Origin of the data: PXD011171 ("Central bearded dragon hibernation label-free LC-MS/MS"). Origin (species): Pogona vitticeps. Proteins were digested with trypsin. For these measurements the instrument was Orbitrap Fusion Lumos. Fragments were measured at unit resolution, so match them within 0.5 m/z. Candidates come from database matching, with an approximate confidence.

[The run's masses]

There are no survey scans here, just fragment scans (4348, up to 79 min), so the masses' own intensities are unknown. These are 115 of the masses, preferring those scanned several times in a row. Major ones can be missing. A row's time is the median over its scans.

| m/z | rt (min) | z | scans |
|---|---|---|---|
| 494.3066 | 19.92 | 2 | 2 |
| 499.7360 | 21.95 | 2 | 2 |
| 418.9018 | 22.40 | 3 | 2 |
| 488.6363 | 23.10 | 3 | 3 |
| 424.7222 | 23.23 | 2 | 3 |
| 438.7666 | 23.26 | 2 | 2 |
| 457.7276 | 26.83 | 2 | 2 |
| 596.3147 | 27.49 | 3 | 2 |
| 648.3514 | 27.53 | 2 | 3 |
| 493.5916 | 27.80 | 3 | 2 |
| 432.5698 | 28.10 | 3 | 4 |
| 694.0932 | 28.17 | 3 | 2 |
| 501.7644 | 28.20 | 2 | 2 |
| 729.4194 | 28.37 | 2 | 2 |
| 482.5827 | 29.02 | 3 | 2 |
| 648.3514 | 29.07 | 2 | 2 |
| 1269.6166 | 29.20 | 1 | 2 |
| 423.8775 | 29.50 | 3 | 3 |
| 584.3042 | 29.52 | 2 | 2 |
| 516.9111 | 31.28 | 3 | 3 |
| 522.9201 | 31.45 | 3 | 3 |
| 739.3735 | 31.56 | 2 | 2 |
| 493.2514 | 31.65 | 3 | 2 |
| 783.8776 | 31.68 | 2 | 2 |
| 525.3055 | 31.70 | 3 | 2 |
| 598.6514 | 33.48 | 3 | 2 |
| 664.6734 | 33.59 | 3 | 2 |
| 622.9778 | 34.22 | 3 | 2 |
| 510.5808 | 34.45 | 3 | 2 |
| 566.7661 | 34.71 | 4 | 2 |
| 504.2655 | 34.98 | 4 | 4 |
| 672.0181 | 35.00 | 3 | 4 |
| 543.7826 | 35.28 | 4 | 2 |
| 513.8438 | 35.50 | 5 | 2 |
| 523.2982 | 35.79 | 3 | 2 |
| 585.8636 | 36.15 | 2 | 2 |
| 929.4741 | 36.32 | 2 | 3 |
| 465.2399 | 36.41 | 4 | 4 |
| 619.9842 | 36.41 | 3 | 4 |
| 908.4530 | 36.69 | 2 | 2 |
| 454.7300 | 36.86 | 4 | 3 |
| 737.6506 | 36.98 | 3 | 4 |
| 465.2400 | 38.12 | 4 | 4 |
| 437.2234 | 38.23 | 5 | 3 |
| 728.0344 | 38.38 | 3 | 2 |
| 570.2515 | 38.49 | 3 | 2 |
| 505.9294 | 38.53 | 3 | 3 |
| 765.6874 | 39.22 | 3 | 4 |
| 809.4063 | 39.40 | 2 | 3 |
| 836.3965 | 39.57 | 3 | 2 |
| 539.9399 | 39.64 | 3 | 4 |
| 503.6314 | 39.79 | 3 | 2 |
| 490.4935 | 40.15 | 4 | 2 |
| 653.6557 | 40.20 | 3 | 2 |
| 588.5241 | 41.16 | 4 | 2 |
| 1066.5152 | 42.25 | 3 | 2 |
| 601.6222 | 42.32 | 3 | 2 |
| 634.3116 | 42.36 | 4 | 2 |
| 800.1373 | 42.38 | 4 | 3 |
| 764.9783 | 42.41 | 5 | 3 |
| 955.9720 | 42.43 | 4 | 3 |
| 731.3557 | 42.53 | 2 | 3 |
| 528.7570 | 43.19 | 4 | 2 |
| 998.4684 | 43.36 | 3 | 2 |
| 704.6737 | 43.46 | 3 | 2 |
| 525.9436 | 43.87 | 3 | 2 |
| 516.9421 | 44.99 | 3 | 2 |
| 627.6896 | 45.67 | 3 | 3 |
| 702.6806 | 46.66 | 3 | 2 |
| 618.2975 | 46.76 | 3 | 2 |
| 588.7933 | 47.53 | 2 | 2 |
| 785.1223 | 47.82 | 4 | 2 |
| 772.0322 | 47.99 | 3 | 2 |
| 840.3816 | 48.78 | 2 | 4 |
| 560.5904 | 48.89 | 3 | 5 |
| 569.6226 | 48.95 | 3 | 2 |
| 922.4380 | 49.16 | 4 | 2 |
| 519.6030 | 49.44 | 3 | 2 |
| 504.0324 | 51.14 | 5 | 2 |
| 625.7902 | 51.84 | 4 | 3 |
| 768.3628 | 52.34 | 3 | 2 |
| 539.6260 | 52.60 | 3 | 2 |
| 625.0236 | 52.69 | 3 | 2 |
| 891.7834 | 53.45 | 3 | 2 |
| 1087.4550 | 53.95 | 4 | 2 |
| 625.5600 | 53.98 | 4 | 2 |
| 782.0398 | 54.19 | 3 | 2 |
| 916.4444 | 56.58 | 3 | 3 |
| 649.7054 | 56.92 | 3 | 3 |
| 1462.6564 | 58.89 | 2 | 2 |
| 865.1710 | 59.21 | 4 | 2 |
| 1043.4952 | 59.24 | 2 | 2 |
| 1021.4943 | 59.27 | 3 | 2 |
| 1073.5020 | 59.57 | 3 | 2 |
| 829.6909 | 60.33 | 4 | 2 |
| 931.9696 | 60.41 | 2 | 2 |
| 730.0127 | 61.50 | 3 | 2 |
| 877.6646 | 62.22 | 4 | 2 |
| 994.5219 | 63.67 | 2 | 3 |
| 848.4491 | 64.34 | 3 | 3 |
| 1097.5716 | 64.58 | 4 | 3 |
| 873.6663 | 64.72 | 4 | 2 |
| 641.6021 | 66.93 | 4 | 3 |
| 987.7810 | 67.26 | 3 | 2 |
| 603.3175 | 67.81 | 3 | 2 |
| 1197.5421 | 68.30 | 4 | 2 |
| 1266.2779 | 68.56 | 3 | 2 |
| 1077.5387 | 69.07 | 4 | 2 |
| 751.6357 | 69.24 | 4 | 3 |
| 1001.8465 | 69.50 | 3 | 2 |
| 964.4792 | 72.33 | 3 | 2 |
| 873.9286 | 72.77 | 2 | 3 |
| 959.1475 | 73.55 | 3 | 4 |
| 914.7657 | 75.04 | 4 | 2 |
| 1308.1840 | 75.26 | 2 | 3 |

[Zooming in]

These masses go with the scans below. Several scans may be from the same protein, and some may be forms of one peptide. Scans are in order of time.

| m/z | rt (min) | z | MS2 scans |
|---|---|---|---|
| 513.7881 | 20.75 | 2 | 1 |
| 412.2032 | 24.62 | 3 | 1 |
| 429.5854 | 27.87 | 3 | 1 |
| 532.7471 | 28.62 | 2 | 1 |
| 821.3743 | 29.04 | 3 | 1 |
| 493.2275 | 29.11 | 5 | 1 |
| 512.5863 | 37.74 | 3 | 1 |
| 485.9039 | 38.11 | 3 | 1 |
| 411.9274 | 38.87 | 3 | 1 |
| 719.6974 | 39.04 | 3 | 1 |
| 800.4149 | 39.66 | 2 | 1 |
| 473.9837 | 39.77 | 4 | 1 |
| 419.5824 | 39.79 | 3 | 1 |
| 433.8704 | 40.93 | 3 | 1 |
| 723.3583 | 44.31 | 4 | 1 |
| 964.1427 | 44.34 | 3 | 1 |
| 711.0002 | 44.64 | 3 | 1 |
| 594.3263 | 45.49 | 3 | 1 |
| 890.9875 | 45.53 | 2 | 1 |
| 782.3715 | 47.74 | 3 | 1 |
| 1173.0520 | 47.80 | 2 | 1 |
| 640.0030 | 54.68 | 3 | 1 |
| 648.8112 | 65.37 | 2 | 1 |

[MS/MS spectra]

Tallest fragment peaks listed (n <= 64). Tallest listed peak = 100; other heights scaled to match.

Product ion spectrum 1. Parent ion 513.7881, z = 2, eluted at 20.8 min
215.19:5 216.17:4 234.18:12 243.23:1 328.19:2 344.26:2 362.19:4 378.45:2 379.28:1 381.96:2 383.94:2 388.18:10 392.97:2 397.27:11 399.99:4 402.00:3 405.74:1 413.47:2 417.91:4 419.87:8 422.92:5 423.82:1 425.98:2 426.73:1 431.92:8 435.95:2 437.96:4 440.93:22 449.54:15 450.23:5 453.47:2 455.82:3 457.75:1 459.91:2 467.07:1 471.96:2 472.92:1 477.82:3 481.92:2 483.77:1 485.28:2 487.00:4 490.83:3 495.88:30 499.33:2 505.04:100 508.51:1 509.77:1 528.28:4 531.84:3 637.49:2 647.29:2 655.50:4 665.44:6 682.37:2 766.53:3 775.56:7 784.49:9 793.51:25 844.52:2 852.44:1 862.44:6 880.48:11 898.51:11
Leading candidate: EIERHKSK
Confidence: 99%
Matched peaks: y2 234.18 | y3 362.19 | y4 499.33 | y5 655.50 | y5^2 328.19 | y6 784.49 | y7^2 449.54 | b4 528.28 | b5 665.44 | b6 793.51 | b6^2 397.27 | b7 880.48 | y6-H2O 766.53 | b5-H2O 647.29 | b6-H2O 775.56 | b7-H2O 862.44 | a2 215.19 | p-H2O^2 505.04

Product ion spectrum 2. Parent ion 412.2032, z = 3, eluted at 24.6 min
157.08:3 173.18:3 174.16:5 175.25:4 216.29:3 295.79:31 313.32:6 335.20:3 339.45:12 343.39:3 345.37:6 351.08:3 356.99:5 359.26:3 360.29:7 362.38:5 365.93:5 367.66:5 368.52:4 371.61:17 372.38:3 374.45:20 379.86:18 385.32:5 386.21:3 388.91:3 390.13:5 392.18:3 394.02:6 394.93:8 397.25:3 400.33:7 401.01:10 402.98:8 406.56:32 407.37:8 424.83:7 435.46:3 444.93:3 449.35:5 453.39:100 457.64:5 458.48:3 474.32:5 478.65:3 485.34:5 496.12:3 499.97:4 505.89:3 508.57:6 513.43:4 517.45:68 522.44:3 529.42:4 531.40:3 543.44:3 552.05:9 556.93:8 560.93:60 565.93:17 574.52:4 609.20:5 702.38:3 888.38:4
Leading candidate: NSKGEEVRC(+57.02)R
Confidence: 99%
Matched peaks: y2 335.20 | y4^2 295.79 | y5^2 360.29 | y6^2 424.83 | y7^2 453.39 | y8^2 517.45 | y9^2 560.93 | y9^3 374.45 | y8-H2O^3 339.45 | y9-H2O^2 552.05 | a2 174.16 | p-H2O^3 406.56

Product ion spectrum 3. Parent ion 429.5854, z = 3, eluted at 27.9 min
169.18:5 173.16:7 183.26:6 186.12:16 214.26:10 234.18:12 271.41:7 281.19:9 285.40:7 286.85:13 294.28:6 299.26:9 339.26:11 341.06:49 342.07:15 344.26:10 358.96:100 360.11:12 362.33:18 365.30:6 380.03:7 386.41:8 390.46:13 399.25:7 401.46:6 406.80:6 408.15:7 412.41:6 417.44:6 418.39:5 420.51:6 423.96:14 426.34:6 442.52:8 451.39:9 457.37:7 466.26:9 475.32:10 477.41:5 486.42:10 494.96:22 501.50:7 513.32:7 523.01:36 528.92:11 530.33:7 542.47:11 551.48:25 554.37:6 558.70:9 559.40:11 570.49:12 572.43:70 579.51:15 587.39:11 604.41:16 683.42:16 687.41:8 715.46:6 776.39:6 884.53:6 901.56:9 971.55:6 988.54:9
Leading candidate: GKLSSNQPIKSK
Confidence: 99%
Matched peaks: y2 234.18 | y3 362.33 | y4 475.32 | y5 572.43 | y5^2 286.85 | y8 901.56 | y8^2 451.39 | y9 988.54 | y9^2 494.96 | y10^2 551.48 | b2 186.12 | b3 299.26 | b4 386.41 | b6 587.39 | b6^2 294.28 | b7 715.46 | b8^2 406.80 | y3-H2O 344.26 | y4-H2O 457.37 | y5-H2O 554.37 | y6-NH3 683.42 | y8-NH3 884.53 | y9-NH3 971.55 | y10-H2O^2 542.47 | b2-NH3 169.18 | b3-H2O 281.19 | p-H2O^3 423.96

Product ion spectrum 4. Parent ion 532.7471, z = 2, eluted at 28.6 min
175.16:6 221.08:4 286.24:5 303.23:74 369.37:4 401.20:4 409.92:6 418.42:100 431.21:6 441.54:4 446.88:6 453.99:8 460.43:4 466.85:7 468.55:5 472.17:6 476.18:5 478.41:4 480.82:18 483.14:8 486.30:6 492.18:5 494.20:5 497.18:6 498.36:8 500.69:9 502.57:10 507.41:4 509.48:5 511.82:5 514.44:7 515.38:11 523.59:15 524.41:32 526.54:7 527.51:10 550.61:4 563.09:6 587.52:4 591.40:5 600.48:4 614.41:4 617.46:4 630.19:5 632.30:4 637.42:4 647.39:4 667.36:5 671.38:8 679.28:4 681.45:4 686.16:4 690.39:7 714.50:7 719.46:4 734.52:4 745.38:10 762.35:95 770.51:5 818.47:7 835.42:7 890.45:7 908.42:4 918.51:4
Leading candidate: NDFRNDQR
Confidence: 75%
Could also be: something unlisted (prob. 25%)
Matched peaks: y1 175.16 | y2 303.23 | y6 835.42 | b5 647.39 | b6 762.35 | b7 890.45 | y3-NH3 401.20 | y5-NH3 671.38 | y6-NH3 818.47 | b6-NH3 745.38 | y6^2 or y3 418.42 | b4-H2O or y4-NH3 515.38 | p-H2O^2 523.59

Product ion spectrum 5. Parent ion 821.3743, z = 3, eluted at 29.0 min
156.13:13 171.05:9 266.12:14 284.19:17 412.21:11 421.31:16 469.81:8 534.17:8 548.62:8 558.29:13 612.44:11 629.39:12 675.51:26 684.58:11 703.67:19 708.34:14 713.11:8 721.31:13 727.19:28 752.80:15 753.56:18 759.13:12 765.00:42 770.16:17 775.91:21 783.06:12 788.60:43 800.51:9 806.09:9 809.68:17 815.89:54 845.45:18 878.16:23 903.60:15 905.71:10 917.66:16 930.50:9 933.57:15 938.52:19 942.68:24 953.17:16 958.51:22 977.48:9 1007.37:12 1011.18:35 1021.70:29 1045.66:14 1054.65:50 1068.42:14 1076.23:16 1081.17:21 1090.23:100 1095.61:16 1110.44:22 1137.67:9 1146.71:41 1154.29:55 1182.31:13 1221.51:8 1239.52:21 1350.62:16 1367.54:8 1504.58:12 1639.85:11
Leading candidate: VAIASHEHIHQEGDDGHAHHQH
Confidence: 99%
Matched peaks: y1 156.13 | y3 421.31 | y4 558.29 | y5 629.39 | y7^2 412.21 | y8 938.52 | y8^2 469.81 | y10 1110.44 | y11 1239.52 | y12 1367.54 | y12^2 684.58 | y13 1504.58 | y13^2 752.80 | y14^2 809.68 | y15^2 878.16 | y16^2 942.68 | y17^2 1011.18 | y18^2 1054.65 | y20^2 1146.71 | y20^3 765.00 | y21^2 1182.31 | y21^3 788.60 | b2 171.05 | b7 708.34 | b8 845.45 | b9 958.51 | b10 1095.61 | b11^2 612.44 | b15 1639.85 | b17^2 917.66 | b18^2 953.17 | b19^2 1021.70 | b21^2 1154.29 | y11-H2O 1221.51 | y14-H2O^2 800.51 | y16-H2O^2 933.57 | y20-H2O^2 1137.67 | a9 930.50 | y2-H2O or b3-H2O 266.12 | y2 or b3 284.19 | y19^3 or b20^3 727.19 | b20-H2O^2 or y19-H2O^2 1081.17 | y19^2 or b20^2 1090.23

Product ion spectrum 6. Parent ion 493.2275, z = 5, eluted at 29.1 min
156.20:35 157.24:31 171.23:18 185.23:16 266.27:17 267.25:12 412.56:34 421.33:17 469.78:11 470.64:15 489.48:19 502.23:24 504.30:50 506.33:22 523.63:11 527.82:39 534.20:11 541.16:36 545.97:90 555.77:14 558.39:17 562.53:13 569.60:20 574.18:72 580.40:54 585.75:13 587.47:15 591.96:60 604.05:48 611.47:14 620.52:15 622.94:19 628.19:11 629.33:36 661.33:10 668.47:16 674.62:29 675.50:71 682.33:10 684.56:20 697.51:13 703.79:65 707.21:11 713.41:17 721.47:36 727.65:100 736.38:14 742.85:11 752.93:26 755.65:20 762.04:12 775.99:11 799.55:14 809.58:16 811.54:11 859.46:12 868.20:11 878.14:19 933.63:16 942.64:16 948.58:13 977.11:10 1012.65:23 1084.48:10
Same neutral mass as scan 5, at another charge and at about the same time. The peaks in common include that scan's y4, y5, y8^2, y12^2, y13^2, y14^2, y15^2 and y16^2.
Leading candidate: VAIASHEHIHQEGDDGHAHHQH
Confidence: 99%
Matched peaks: y1 156.20 | y3 421.33 | y4 558.39 | y5 629.33 | y8^2 469.78 | y10^2 555.77 | y11^2 620.52 | y12^2 684.56 | y13^2 752.93 | y14^2 809.58 | y15^2 878.14 | y15^3 585.75 | y16^2 942.64 | b2 171.23 | b15-H2O^2 811.54 | b19-H2O^2 1012.65 | b3-H2O or y2-H2O 266.27

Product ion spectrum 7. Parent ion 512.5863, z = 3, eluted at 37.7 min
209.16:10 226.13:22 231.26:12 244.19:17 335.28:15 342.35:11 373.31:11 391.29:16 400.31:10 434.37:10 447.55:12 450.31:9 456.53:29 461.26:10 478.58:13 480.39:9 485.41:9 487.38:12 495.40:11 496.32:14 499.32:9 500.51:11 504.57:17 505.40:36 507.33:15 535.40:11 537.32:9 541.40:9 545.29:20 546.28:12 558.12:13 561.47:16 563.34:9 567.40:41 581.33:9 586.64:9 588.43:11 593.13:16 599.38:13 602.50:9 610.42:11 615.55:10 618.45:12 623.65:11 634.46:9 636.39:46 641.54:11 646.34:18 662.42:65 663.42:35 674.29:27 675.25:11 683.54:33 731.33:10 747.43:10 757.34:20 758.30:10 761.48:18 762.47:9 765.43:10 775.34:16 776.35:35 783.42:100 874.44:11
Leading candidate: DRTGDETVFDRPK
Confidence: 99%
Matched peaks: y2 244.19 | y3 400.31 | y5 662.42 | y6 761.48 | y8^2 496.32 | b3 373.31 | b5 545.29 | b6 674.29 | b7 775.34 | b8 874.44 | b7-H2O 757.34 | y5+i 663.42 | b6+i 675.25 | b7-H2O+i 758.30 | y6+i 762.47

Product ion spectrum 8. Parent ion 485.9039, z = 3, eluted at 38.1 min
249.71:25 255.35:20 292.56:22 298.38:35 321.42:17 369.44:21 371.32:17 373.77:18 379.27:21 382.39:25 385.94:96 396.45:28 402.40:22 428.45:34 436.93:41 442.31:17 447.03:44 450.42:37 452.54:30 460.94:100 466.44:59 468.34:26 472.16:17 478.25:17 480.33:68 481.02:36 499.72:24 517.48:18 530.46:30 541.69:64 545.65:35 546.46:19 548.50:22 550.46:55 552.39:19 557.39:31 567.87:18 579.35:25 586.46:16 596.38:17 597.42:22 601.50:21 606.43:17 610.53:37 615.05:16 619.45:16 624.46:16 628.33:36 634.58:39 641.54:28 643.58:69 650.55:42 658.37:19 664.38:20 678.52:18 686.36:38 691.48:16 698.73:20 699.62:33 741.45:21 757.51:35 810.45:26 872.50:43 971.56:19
Leading candidate: REAAEEERYFR
Confidence: 99%
Matched peaks: y4^2 321.42 | y5^2 385.94 | y6^2 450.42 | y8^2 550.46 | y10^2 650.55 | b4 428.45 | b5 557.39 | b6 686.36 | b8 971.56 | b9^2 567.87 | y3-NH3 468.34 | y4-NH3 624.46 | y4 or b10^2 641.54 | p-H2O^3 480.33

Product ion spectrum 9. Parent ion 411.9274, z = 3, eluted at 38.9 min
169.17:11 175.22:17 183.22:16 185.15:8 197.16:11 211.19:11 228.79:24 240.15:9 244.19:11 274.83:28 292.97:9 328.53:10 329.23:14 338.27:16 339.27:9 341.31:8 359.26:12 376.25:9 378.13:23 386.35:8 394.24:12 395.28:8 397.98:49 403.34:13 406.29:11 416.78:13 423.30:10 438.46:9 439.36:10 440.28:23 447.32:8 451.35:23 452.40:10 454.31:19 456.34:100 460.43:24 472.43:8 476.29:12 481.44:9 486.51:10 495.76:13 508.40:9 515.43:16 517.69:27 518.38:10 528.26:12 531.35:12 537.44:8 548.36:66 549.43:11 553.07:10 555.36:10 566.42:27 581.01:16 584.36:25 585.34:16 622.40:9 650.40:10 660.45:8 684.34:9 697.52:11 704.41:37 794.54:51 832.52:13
Leading candidate: KDPVPLKPLAR
Confidence: 99%
Matched peaks: y1 175.22 | y3 359.26 | y4 456.34 | y5 584.36 | y6 697.52 | y7 794.54 | y7^2 397.98 | y8^2 447.32 | y9^2 495.76 | b2 244.19 | b4 440.28 | b6 650.40 | b8^2 438.46

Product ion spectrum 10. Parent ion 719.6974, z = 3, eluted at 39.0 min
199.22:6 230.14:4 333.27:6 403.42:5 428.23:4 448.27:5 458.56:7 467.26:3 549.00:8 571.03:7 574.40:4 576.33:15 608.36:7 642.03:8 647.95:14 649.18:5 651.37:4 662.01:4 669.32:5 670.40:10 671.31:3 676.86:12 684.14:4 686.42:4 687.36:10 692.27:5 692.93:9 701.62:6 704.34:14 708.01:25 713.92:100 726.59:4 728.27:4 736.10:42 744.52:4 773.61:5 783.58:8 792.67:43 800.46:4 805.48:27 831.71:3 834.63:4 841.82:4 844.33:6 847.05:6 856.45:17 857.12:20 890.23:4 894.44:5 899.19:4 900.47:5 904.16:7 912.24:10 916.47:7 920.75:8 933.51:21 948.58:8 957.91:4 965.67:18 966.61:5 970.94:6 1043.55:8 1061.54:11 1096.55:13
Leading candidate: ESTQKISSSLYQTKQDASR
Confidence: 99%
Matched peaks: y3 333.27 | y4 448.27 | y5 576.33 | y6 704.34 | y7 805.48 | y8 933.51 | y8^2 467.26 | y9 1096.55 | y9^2 549.00 | y12^2 692.27 | y13^2 736.10 | y14^2 792.67 | y15^2 856.45 | y16^2 920.75 | y17^2 970.94 | y17^3 647.95 | b5 574.40 | b6 687.36 | b10 1061.54 | y6-H2O 686.42 | y8-NH3 916.47 | y14-H2O^2 783.58 | b4-H2O 428.23 | b6-NH3 670.40 | b10-H2O 1043.55 | b12^2 or y18^3 676.86 | p-H2O^3 713.92 | b6-NH3+i 671.31

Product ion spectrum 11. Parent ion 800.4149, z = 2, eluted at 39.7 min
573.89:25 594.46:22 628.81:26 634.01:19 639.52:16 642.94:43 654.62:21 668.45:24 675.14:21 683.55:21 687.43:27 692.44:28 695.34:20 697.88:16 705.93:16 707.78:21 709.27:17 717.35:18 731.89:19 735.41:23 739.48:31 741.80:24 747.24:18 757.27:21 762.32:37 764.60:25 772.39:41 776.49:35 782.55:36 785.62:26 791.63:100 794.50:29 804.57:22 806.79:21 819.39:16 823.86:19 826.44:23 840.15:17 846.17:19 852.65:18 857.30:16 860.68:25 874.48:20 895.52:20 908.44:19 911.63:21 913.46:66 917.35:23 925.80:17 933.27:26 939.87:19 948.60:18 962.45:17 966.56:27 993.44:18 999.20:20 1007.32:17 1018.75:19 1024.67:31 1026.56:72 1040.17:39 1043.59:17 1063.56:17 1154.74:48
Leading candidate: ESTQKISSSLYQTK
Confidence: 99%
Matched peaks: y6 739.48 | y7 826.44 | y8 913.46 | y9 1026.56 | y10 1154.74 | y12^2 692.44 | b6 687.43 | b9 948.60 | y8-H2O 895.52 | b10-H2O 1043.59 | p-H2O^2 791.63

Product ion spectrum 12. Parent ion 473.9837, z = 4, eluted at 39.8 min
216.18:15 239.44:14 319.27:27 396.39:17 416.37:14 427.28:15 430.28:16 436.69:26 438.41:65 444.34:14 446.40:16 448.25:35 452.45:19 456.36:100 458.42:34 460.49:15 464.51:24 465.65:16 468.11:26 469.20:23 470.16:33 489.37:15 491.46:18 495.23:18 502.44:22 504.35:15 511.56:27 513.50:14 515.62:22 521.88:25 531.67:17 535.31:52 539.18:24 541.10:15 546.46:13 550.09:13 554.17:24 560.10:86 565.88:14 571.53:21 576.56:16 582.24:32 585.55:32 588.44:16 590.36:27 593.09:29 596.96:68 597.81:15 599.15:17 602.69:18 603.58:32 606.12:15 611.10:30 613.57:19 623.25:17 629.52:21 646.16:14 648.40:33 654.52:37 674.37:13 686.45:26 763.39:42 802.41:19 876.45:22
Leading candidate: SQDRPMSSKLDLSESGR
Confidence: 99%
Matched peaks: y3 319.27 | y4 448.25 | y5 535.31 | y6 648.40 | y7 763.39 | y8 876.45 | y10^2 546.46 | y15^3 560.10 | b2 216.18 | b7 802.41 | b10^2 565.88 | b11^2 623.25

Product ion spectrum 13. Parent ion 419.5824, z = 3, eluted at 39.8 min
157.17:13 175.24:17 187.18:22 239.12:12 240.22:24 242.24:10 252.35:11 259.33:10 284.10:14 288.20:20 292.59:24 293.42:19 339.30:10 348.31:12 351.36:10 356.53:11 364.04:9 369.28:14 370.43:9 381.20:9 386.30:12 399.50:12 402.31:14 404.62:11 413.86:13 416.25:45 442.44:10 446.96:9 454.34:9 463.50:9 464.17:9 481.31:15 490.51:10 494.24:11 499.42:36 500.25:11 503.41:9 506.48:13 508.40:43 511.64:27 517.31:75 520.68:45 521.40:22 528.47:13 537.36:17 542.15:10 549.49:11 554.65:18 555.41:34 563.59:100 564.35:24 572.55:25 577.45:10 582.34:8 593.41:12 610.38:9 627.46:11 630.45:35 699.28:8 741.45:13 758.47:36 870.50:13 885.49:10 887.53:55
Leading candidate: LQKEQLTQLR
Confidence: 99%
Matched peaks: y1 175.24 | y2 288.20 | y3 416.25 | y4 517.31 | y4^2 259.33 | y5 630.45 | y6 758.47 | y7 887.53 | y8^2 508.40 | y9^2 572.55 | b2 242.24 | b5 627.46 | y1-H2O 157.17 | b4-H2O 481.31 | b4 or y8-H2O^2 499.42 | p-H2O^3 413.86

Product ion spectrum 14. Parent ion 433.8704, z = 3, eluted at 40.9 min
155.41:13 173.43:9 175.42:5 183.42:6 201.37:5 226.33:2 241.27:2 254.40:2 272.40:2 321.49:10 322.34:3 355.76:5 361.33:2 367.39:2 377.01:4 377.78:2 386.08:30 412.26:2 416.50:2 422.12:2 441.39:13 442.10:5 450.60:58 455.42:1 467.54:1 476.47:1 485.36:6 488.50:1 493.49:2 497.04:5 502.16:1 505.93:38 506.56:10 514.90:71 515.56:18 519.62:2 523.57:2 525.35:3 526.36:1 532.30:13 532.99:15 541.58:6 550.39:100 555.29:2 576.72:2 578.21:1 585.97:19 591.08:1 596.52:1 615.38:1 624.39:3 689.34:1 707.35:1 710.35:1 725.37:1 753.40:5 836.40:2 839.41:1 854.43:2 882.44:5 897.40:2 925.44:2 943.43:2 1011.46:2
Relative to scan 8, this peptide measures about 156.10 Da lighter. The peaks in common include scan 8's y5^2, y6^2 and y8^2.
Leading candidate: EAAEEERYFR
Confidence: 99%
Matched peaks: y1 175.42 | y3 485.36 | y5^2 386.08 | y6^2 450.60 | y7^2 514.90 | y8^2 550.39 | y9^2 585.97 | b2 201.37 | y5-H2O^2 377.01 | y6-H2O^2 441.39 | y7-H2O^2 505.93 | y8-H2O^2 541.58 | b2-H2O 183.42 | a2 173.43 | b6-H2O^2 or y4^2 321.49

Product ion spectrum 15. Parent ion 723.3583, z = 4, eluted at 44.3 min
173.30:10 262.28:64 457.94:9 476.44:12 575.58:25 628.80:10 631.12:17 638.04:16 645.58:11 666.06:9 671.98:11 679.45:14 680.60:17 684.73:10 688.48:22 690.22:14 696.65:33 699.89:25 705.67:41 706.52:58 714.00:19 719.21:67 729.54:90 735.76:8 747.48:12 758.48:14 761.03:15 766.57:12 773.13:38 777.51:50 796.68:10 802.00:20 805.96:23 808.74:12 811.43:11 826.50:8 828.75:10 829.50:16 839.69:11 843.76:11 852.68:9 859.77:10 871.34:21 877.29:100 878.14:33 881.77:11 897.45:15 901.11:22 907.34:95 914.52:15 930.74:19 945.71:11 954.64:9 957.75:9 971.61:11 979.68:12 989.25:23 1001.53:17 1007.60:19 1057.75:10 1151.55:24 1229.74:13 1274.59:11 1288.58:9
Leading candidate: TASFSVREESGHSLKSSVSHAMVVDSR
Confidence: 99%
Matched peaks: y2 262.28 | y4 476.44 | y6 706.52 | y7 777.51 | y8 914.52 | y8^2 457.94 | y9 1001.53 | y12 1274.59 | y12^2 638.04 | y14^2 758.48 | y15^2 802.00 | y19^3 671.98 | y26^3 930.74 | b2 173.30 | b9 1007.60 | b11 1151.55 | b12 1288.58 | b16^2 852.68 | b18^2 945.71 | b19^2 989.25 | b20^2 1057.75 | b20^3 705.67 | b22^3 773.13 | b25^3 877.29 | y8-NH3 897.45 | b13-H2O^2 679.45 | b16-H2O^2 843.76 | b13^2 or y6-H2O 688.48 | p-H2O^4 719.21

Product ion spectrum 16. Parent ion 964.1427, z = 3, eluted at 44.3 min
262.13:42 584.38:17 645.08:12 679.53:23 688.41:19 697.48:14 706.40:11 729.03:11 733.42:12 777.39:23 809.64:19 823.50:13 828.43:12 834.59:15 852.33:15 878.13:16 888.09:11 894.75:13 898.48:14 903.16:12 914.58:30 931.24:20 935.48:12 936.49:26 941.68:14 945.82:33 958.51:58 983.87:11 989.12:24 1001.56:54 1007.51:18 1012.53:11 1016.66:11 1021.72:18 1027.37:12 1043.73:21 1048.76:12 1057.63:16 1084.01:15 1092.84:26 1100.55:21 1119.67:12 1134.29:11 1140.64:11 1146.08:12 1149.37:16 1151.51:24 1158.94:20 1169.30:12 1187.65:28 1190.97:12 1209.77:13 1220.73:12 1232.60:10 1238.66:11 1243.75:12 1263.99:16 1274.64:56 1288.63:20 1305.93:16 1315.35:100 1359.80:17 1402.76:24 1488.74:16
Same neutral mass as scan 15, in a different charge state and at about the same time. Shared peaks include that scan's b19^2, b20^2, y2, y6, y7, y8, y9 and y12.
Leading candidate: TASFSVREESGHSLKSSVSHAMVVDSR
Confidence: 99%
Matched peaks: y2 262.13 | y6 706.40 | y7 777.39 | y8 914.58 | y9 1001.56 | y10 1100.55 | y11 1187.65 | y12 1274.64 | y13 1402.76 | y24^3 878.13 | y25^2 1359.80 | b9 1007.51 | b11 1151.51 | b12 1288.63 | b12^2 645.08 | b14 1488.74 | b16^2 852.33 | b18^2 945.82 | b19^2 989.12 | b20^2 1057.63 | b22^2 1158.94 | b25^2 1315.35 | y21-H2O^2 1140.64 | b13-H2O^2 679.53 | b18-H2O^2 936.49 | b20-H2O^2 1048.76 | b13^2 or y6-H2O 688.41 | p-H2O^3 958.51

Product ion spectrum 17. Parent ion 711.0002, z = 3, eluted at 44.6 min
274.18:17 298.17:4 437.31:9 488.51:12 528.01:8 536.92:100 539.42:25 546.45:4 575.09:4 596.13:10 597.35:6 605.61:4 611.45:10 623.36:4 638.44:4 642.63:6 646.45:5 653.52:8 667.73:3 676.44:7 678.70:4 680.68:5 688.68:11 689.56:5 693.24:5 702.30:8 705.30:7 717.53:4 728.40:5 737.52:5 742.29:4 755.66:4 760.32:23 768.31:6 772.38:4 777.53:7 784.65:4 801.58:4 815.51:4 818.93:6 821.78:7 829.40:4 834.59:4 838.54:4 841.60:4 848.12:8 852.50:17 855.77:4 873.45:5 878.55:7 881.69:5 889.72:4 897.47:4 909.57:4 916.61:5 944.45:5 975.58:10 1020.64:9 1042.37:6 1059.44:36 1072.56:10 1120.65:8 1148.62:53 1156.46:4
Leading candidate: WLHC(+57.02)MTDDPPTTHPPVAR
Confidence: 99%
Matched peaks: y5 539.42 | y6 676.44 | y7 777.53 | y8 878.55 | y9 975.58 | y9^2 488.51 | y10 1072.56 | y10^2 536.92 | y13^2 702.30 | y15^2 848.12 | y16^2 916.61 | y16^3 611.45 | b3 437.31 | b6 829.40 | b7 944.45 | b8 1059.44 | b9 1156.46

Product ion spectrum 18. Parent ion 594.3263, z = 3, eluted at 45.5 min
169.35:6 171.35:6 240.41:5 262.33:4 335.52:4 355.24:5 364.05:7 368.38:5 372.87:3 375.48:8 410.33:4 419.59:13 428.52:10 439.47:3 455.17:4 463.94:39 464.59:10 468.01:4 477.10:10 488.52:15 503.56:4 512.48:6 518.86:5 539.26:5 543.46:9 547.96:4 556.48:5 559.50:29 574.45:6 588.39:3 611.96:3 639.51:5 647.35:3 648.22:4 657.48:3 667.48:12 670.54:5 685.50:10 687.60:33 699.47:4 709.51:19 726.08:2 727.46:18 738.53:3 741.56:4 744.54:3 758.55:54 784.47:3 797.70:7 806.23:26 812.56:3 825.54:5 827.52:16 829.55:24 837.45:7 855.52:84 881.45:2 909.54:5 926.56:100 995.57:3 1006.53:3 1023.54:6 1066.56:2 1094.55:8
Leading candidate: AVTRDPSQPAAQALLSR
Confidence: 99%
Matched peaks: y2 262.33 | y3 375.48 | y4 488.52 | y5 559.50 | y6 687.60 | y7 758.55 | y8 829.55 | y9 926.56 | y9^2 463.94 | y15^2 806.23 | b2 171.35 | b5 543.46 | b7 727.46 | b9^2 477.10 | b10 1023.54 | b10^2 512.48 | b11 1094.55 | b11^2 547.96 | y6-NH3 670.54 | y7-NH3 741.56 | b4-H2O 410.33 | b7-H2O 709.51 | b8-H2O^2 419.59 | b8^2 or b4 428.52 | b8 or y16^2 855.52

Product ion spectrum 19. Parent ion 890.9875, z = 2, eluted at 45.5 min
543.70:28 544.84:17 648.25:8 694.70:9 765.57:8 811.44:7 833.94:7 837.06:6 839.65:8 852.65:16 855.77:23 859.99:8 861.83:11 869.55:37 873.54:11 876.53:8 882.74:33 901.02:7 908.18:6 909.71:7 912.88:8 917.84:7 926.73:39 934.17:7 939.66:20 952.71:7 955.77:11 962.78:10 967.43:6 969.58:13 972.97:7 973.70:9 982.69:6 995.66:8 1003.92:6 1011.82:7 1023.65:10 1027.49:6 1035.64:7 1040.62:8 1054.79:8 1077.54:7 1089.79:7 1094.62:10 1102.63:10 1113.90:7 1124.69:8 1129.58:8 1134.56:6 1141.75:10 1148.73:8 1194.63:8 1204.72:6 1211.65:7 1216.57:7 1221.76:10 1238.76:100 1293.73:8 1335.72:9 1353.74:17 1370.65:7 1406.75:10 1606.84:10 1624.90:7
Same neutral mass as scan 18, at another charge and at about the same time. The peaks in common include that scan's b10, b11 and y9.
Leading candidate: AVTRDPSQPAAQALLSR
Confidence: 99%
Matched peaks: y9 926.73 | y10 1054.79 | y11 1141.75 | y12 1238.76 | y13 1353.74 | y16^2 855.77 | b9 952.71 | b10 1023.65 | b11 1094.62 | b13 1293.73 | b14 1406.75 | b16 1606.84 | y8-H2O 811.44 | y9-NH3 909.71 | y11-NH3 1124.69 | y12-NH3 1221.76 | y13-H2O 1335.72 | b11-NH3 1077.54 | b12-H2O 1204.72 | a10 995.66

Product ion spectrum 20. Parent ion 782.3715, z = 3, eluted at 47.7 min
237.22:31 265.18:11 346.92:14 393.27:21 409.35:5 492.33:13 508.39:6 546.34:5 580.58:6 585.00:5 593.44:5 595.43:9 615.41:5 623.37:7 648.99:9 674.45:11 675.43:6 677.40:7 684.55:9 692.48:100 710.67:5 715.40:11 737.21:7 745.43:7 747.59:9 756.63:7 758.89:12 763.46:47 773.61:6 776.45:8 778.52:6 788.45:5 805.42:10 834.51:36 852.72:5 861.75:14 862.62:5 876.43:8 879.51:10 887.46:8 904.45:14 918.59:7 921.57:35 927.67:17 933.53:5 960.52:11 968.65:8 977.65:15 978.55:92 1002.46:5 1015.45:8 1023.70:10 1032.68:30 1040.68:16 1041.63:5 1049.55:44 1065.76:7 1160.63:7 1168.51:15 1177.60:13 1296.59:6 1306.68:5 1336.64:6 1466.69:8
Leading candidate: TYQVMKQC(+57.02)EQAGSAAPSVFSR
Confidence: 99%
Matched peaks: y3 409.35 | y4 508.39 | y5 595.43 | y6 692.48 | y6^2 346.92 | y7 763.46 | y8 834.51 | y9 921.57 | y10 978.55 | y11 1049.55 | y12 1177.60 | y13 1306.68 | y14 1466.69 | y16^2 861.75 | y17^2 927.67 | b2 265.18 | b3 393.27 | b4 492.33 | b5 623.37 | b7 879.51 | b9 1168.51 | b9^2 585.00 | b10 1296.59 | b10^2 648.99 | b11^2 684.55 | b13^2 756.63 | y6-H2O 674.45 | y7-H2O 745.43 | y9-NH3 904.45 | y12-NH3 1160.63 | y17-H2O^2 918.59 | b13-H2O^2 747.59 | a2 237.22 | p-H2O^3 776.45

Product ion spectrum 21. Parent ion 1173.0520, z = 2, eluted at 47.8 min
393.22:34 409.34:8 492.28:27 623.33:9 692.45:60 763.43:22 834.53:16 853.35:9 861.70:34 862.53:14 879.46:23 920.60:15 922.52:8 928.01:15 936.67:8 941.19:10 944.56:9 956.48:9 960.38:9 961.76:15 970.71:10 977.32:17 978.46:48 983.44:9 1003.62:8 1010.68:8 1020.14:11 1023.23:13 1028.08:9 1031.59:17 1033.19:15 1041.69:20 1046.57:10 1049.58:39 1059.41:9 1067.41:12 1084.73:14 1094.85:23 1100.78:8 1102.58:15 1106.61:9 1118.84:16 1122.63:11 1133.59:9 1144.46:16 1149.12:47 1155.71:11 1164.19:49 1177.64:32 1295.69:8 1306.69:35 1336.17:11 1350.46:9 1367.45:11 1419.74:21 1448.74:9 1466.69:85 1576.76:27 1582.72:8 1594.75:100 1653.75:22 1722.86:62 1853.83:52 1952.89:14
The same neutral mass as scan 20, in a different charge state and at about the same time. The peaks in common include that scan's y6, y7, y8, y10, y11, y12, y13 and y14.
Leading candidate: TYQVMKQC(+57.02)EQAGSAAPSVFSR
Confidence: 99%
Matched peaks: y3 409.34 | y6 692.45 | y7 763.43 | y8 834.53 | y10 978.46 | y11 1049.58 | y12 1177.64 | y13 1306.69 | y14 1466.69 | y15 1594.75 | y16 1722.86 | y17 1853.83 | y18 1952.89 | y20^2 1122.63 | b3 393.22 | b4 492.28 | b5 623.33 | b7 879.46 | b14 1582.72 | b15 1653.75 | y11-H2O 1031.59 | y14-H2O 1448.74 | y15-H2O 1576.76 | p-H2O^2 1164.19

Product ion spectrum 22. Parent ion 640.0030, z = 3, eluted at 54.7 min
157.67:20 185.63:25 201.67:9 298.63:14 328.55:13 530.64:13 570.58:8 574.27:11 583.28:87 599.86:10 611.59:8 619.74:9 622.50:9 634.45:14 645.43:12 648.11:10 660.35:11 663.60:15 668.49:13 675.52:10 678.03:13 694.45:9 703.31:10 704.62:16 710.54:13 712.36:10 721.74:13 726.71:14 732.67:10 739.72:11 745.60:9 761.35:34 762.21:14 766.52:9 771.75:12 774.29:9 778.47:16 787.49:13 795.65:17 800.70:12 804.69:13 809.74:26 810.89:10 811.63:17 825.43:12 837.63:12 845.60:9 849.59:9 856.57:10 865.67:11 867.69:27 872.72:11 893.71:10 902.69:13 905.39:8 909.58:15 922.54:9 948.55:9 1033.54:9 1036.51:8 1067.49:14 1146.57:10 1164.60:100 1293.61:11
Leading candidate: AILVDLEPGTMDSVRSSK
Confidence: 99%
Matched peaks: y6 663.60 | y7 778.47 | y8 909.58 | y10 1067.49 | y11 1164.60 | y11^2 583.28 | y12 1293.61 | y14^2 761.35 | y16^2 867.69 | b14^2 721.74 | y6-H2O 645.43 | p-H2O^3 634.45

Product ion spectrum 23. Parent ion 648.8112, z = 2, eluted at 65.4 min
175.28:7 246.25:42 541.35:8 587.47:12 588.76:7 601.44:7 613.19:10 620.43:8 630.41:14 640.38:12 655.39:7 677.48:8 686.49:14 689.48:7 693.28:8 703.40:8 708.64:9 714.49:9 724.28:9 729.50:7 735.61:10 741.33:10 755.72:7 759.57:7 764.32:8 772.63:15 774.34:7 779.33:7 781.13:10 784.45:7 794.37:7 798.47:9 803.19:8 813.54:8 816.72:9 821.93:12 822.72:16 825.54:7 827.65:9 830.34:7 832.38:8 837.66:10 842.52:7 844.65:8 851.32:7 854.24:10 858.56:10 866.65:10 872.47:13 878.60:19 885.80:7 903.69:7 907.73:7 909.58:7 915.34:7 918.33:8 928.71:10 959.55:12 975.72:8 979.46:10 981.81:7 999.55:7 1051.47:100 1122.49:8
Leading candidate: (+42.01)-MFSWVSRDAR
Confidence: 60%
Could also be: something unlisted (prob. 40%)
Matched peaks: y1 175.28 | y2 246.25 | y6 703.40 | b5 693.28 | b8 1051.47 | b9 1122.49 | y7-NH3 872.47 | y8-NH3 959.55 | b7-H2O 918.33

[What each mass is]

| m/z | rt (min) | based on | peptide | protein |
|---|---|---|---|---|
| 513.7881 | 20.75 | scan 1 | EIERHKSK | ATP5IF1 |
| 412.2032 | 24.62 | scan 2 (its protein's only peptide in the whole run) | NSKGEEVRC(+57.02)R | L2HGDH (rests on one peptide) |
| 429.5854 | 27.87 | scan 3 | GKLSSNQPIKSK | Musculoskeletal embryonic nuclear protein 1 (A0ABM5FKC3) |
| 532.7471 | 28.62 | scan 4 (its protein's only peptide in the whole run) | NDFRNDQR (uncertain) | TATA-binding protein-associated factor 2N (A0ABM5EMH5), if the peptide is right (rests on one peptide) |
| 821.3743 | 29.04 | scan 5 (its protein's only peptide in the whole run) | VAIASHEHIHQEGDDGHAHHQH | Protein S100 (A0A6J0V0G1) (rests on one peptide) |
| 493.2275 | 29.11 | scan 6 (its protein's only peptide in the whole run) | VAIASHEHIHQEGDDGHAHHQH | Protein S100 (A0A6J0V0G1) (rests on one peptide) |
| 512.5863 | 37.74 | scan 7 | DRTGDETVFDRPK | Musculoskeletal embryonic nuclear protein 1 (A0ABM5FKC3) |
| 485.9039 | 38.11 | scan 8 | REAAEEERYFR | ATP5IF1 |
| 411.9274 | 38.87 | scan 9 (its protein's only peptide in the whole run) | KDPVPLKPLAR | REEP4 (rests on one peptide) |
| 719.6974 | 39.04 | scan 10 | ESTQKISSSLYQTKQDASR | SYNPO2 |
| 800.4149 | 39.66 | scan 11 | ESTQKISSSLYQTK | SYNPO2 |
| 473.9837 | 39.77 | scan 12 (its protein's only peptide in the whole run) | SQDRPMSSKLDLSESGR | ZNF638 (rests on one peptide) |
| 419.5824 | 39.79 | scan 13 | LQKEQLTQLR | ATP5IF1 |
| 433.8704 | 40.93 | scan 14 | EAAEEERYFR | ATP5IF1 |
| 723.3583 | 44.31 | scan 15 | TASFSVREESGHSLKSSVSHAMVVDSR | SAMM50 |
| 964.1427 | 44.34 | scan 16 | TASFSVREESGHSLKSSVSHAMVVDSR | SAMM50 |
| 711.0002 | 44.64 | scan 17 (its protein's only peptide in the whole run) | WLHC(+57.02)MTDDPPTTHPPVAR | NDUFA12 (rests on one peptide) |
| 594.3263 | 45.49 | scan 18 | AVTRDPSQPAAQALLSR | NmrA-like family domain-containing protein 1 (A0ABM5FIF1) |
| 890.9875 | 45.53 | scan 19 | AVTRDPSQPAAQALLSR | NmrA-like family domain-containing protein 1 (A0ABM5FIF1) |
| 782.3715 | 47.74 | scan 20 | TYQVMKQC(+57.02)EQAGSAAPSVFSR | Musculoskeletal embryonic nuclear protein 1 (A0ABM5FKC3) |
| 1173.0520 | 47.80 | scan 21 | TYQVMKQC(+57.02)EQAGSAAPSVFSR | Musculoskeletal embryonic nuclear protein 1 (A0ABM5FKC3) |
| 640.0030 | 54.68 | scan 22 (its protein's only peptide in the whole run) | AILVDLEPGTMDSVRSSK | a variant or close relative of Tubulin beta chain (A0ABM5GAI4) (rests on one peptide) |
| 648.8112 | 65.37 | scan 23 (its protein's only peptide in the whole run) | (+42.01)-MFSWVSRDAR (uncertain) | EHD1, if the peptide is right (rests on one peptide) |

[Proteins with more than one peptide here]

- Scans 1, 8, 13 and 14: 4 peptides of ATPase inhibitor, mitochondrial (ATP5IF1, A0A6J0V3U2). These scans cover residues 50-60, 62-71 and 91-98 of its 106 residues.
- Scans 3, 7, 20 and 21: 3 peptides of Musculoskeletal embryonic nuclear protein 1 (LOC110080623, A0ABM5FKC3). These scans cover residues 342-387 of its 396 residues.
- Scans 10 and 11: 2 peptides of Synaptopodin-2 isoform X1 (SYNPO2, A0A6J0SQE1). These scans cover residues 536-554 of its 1282 residues.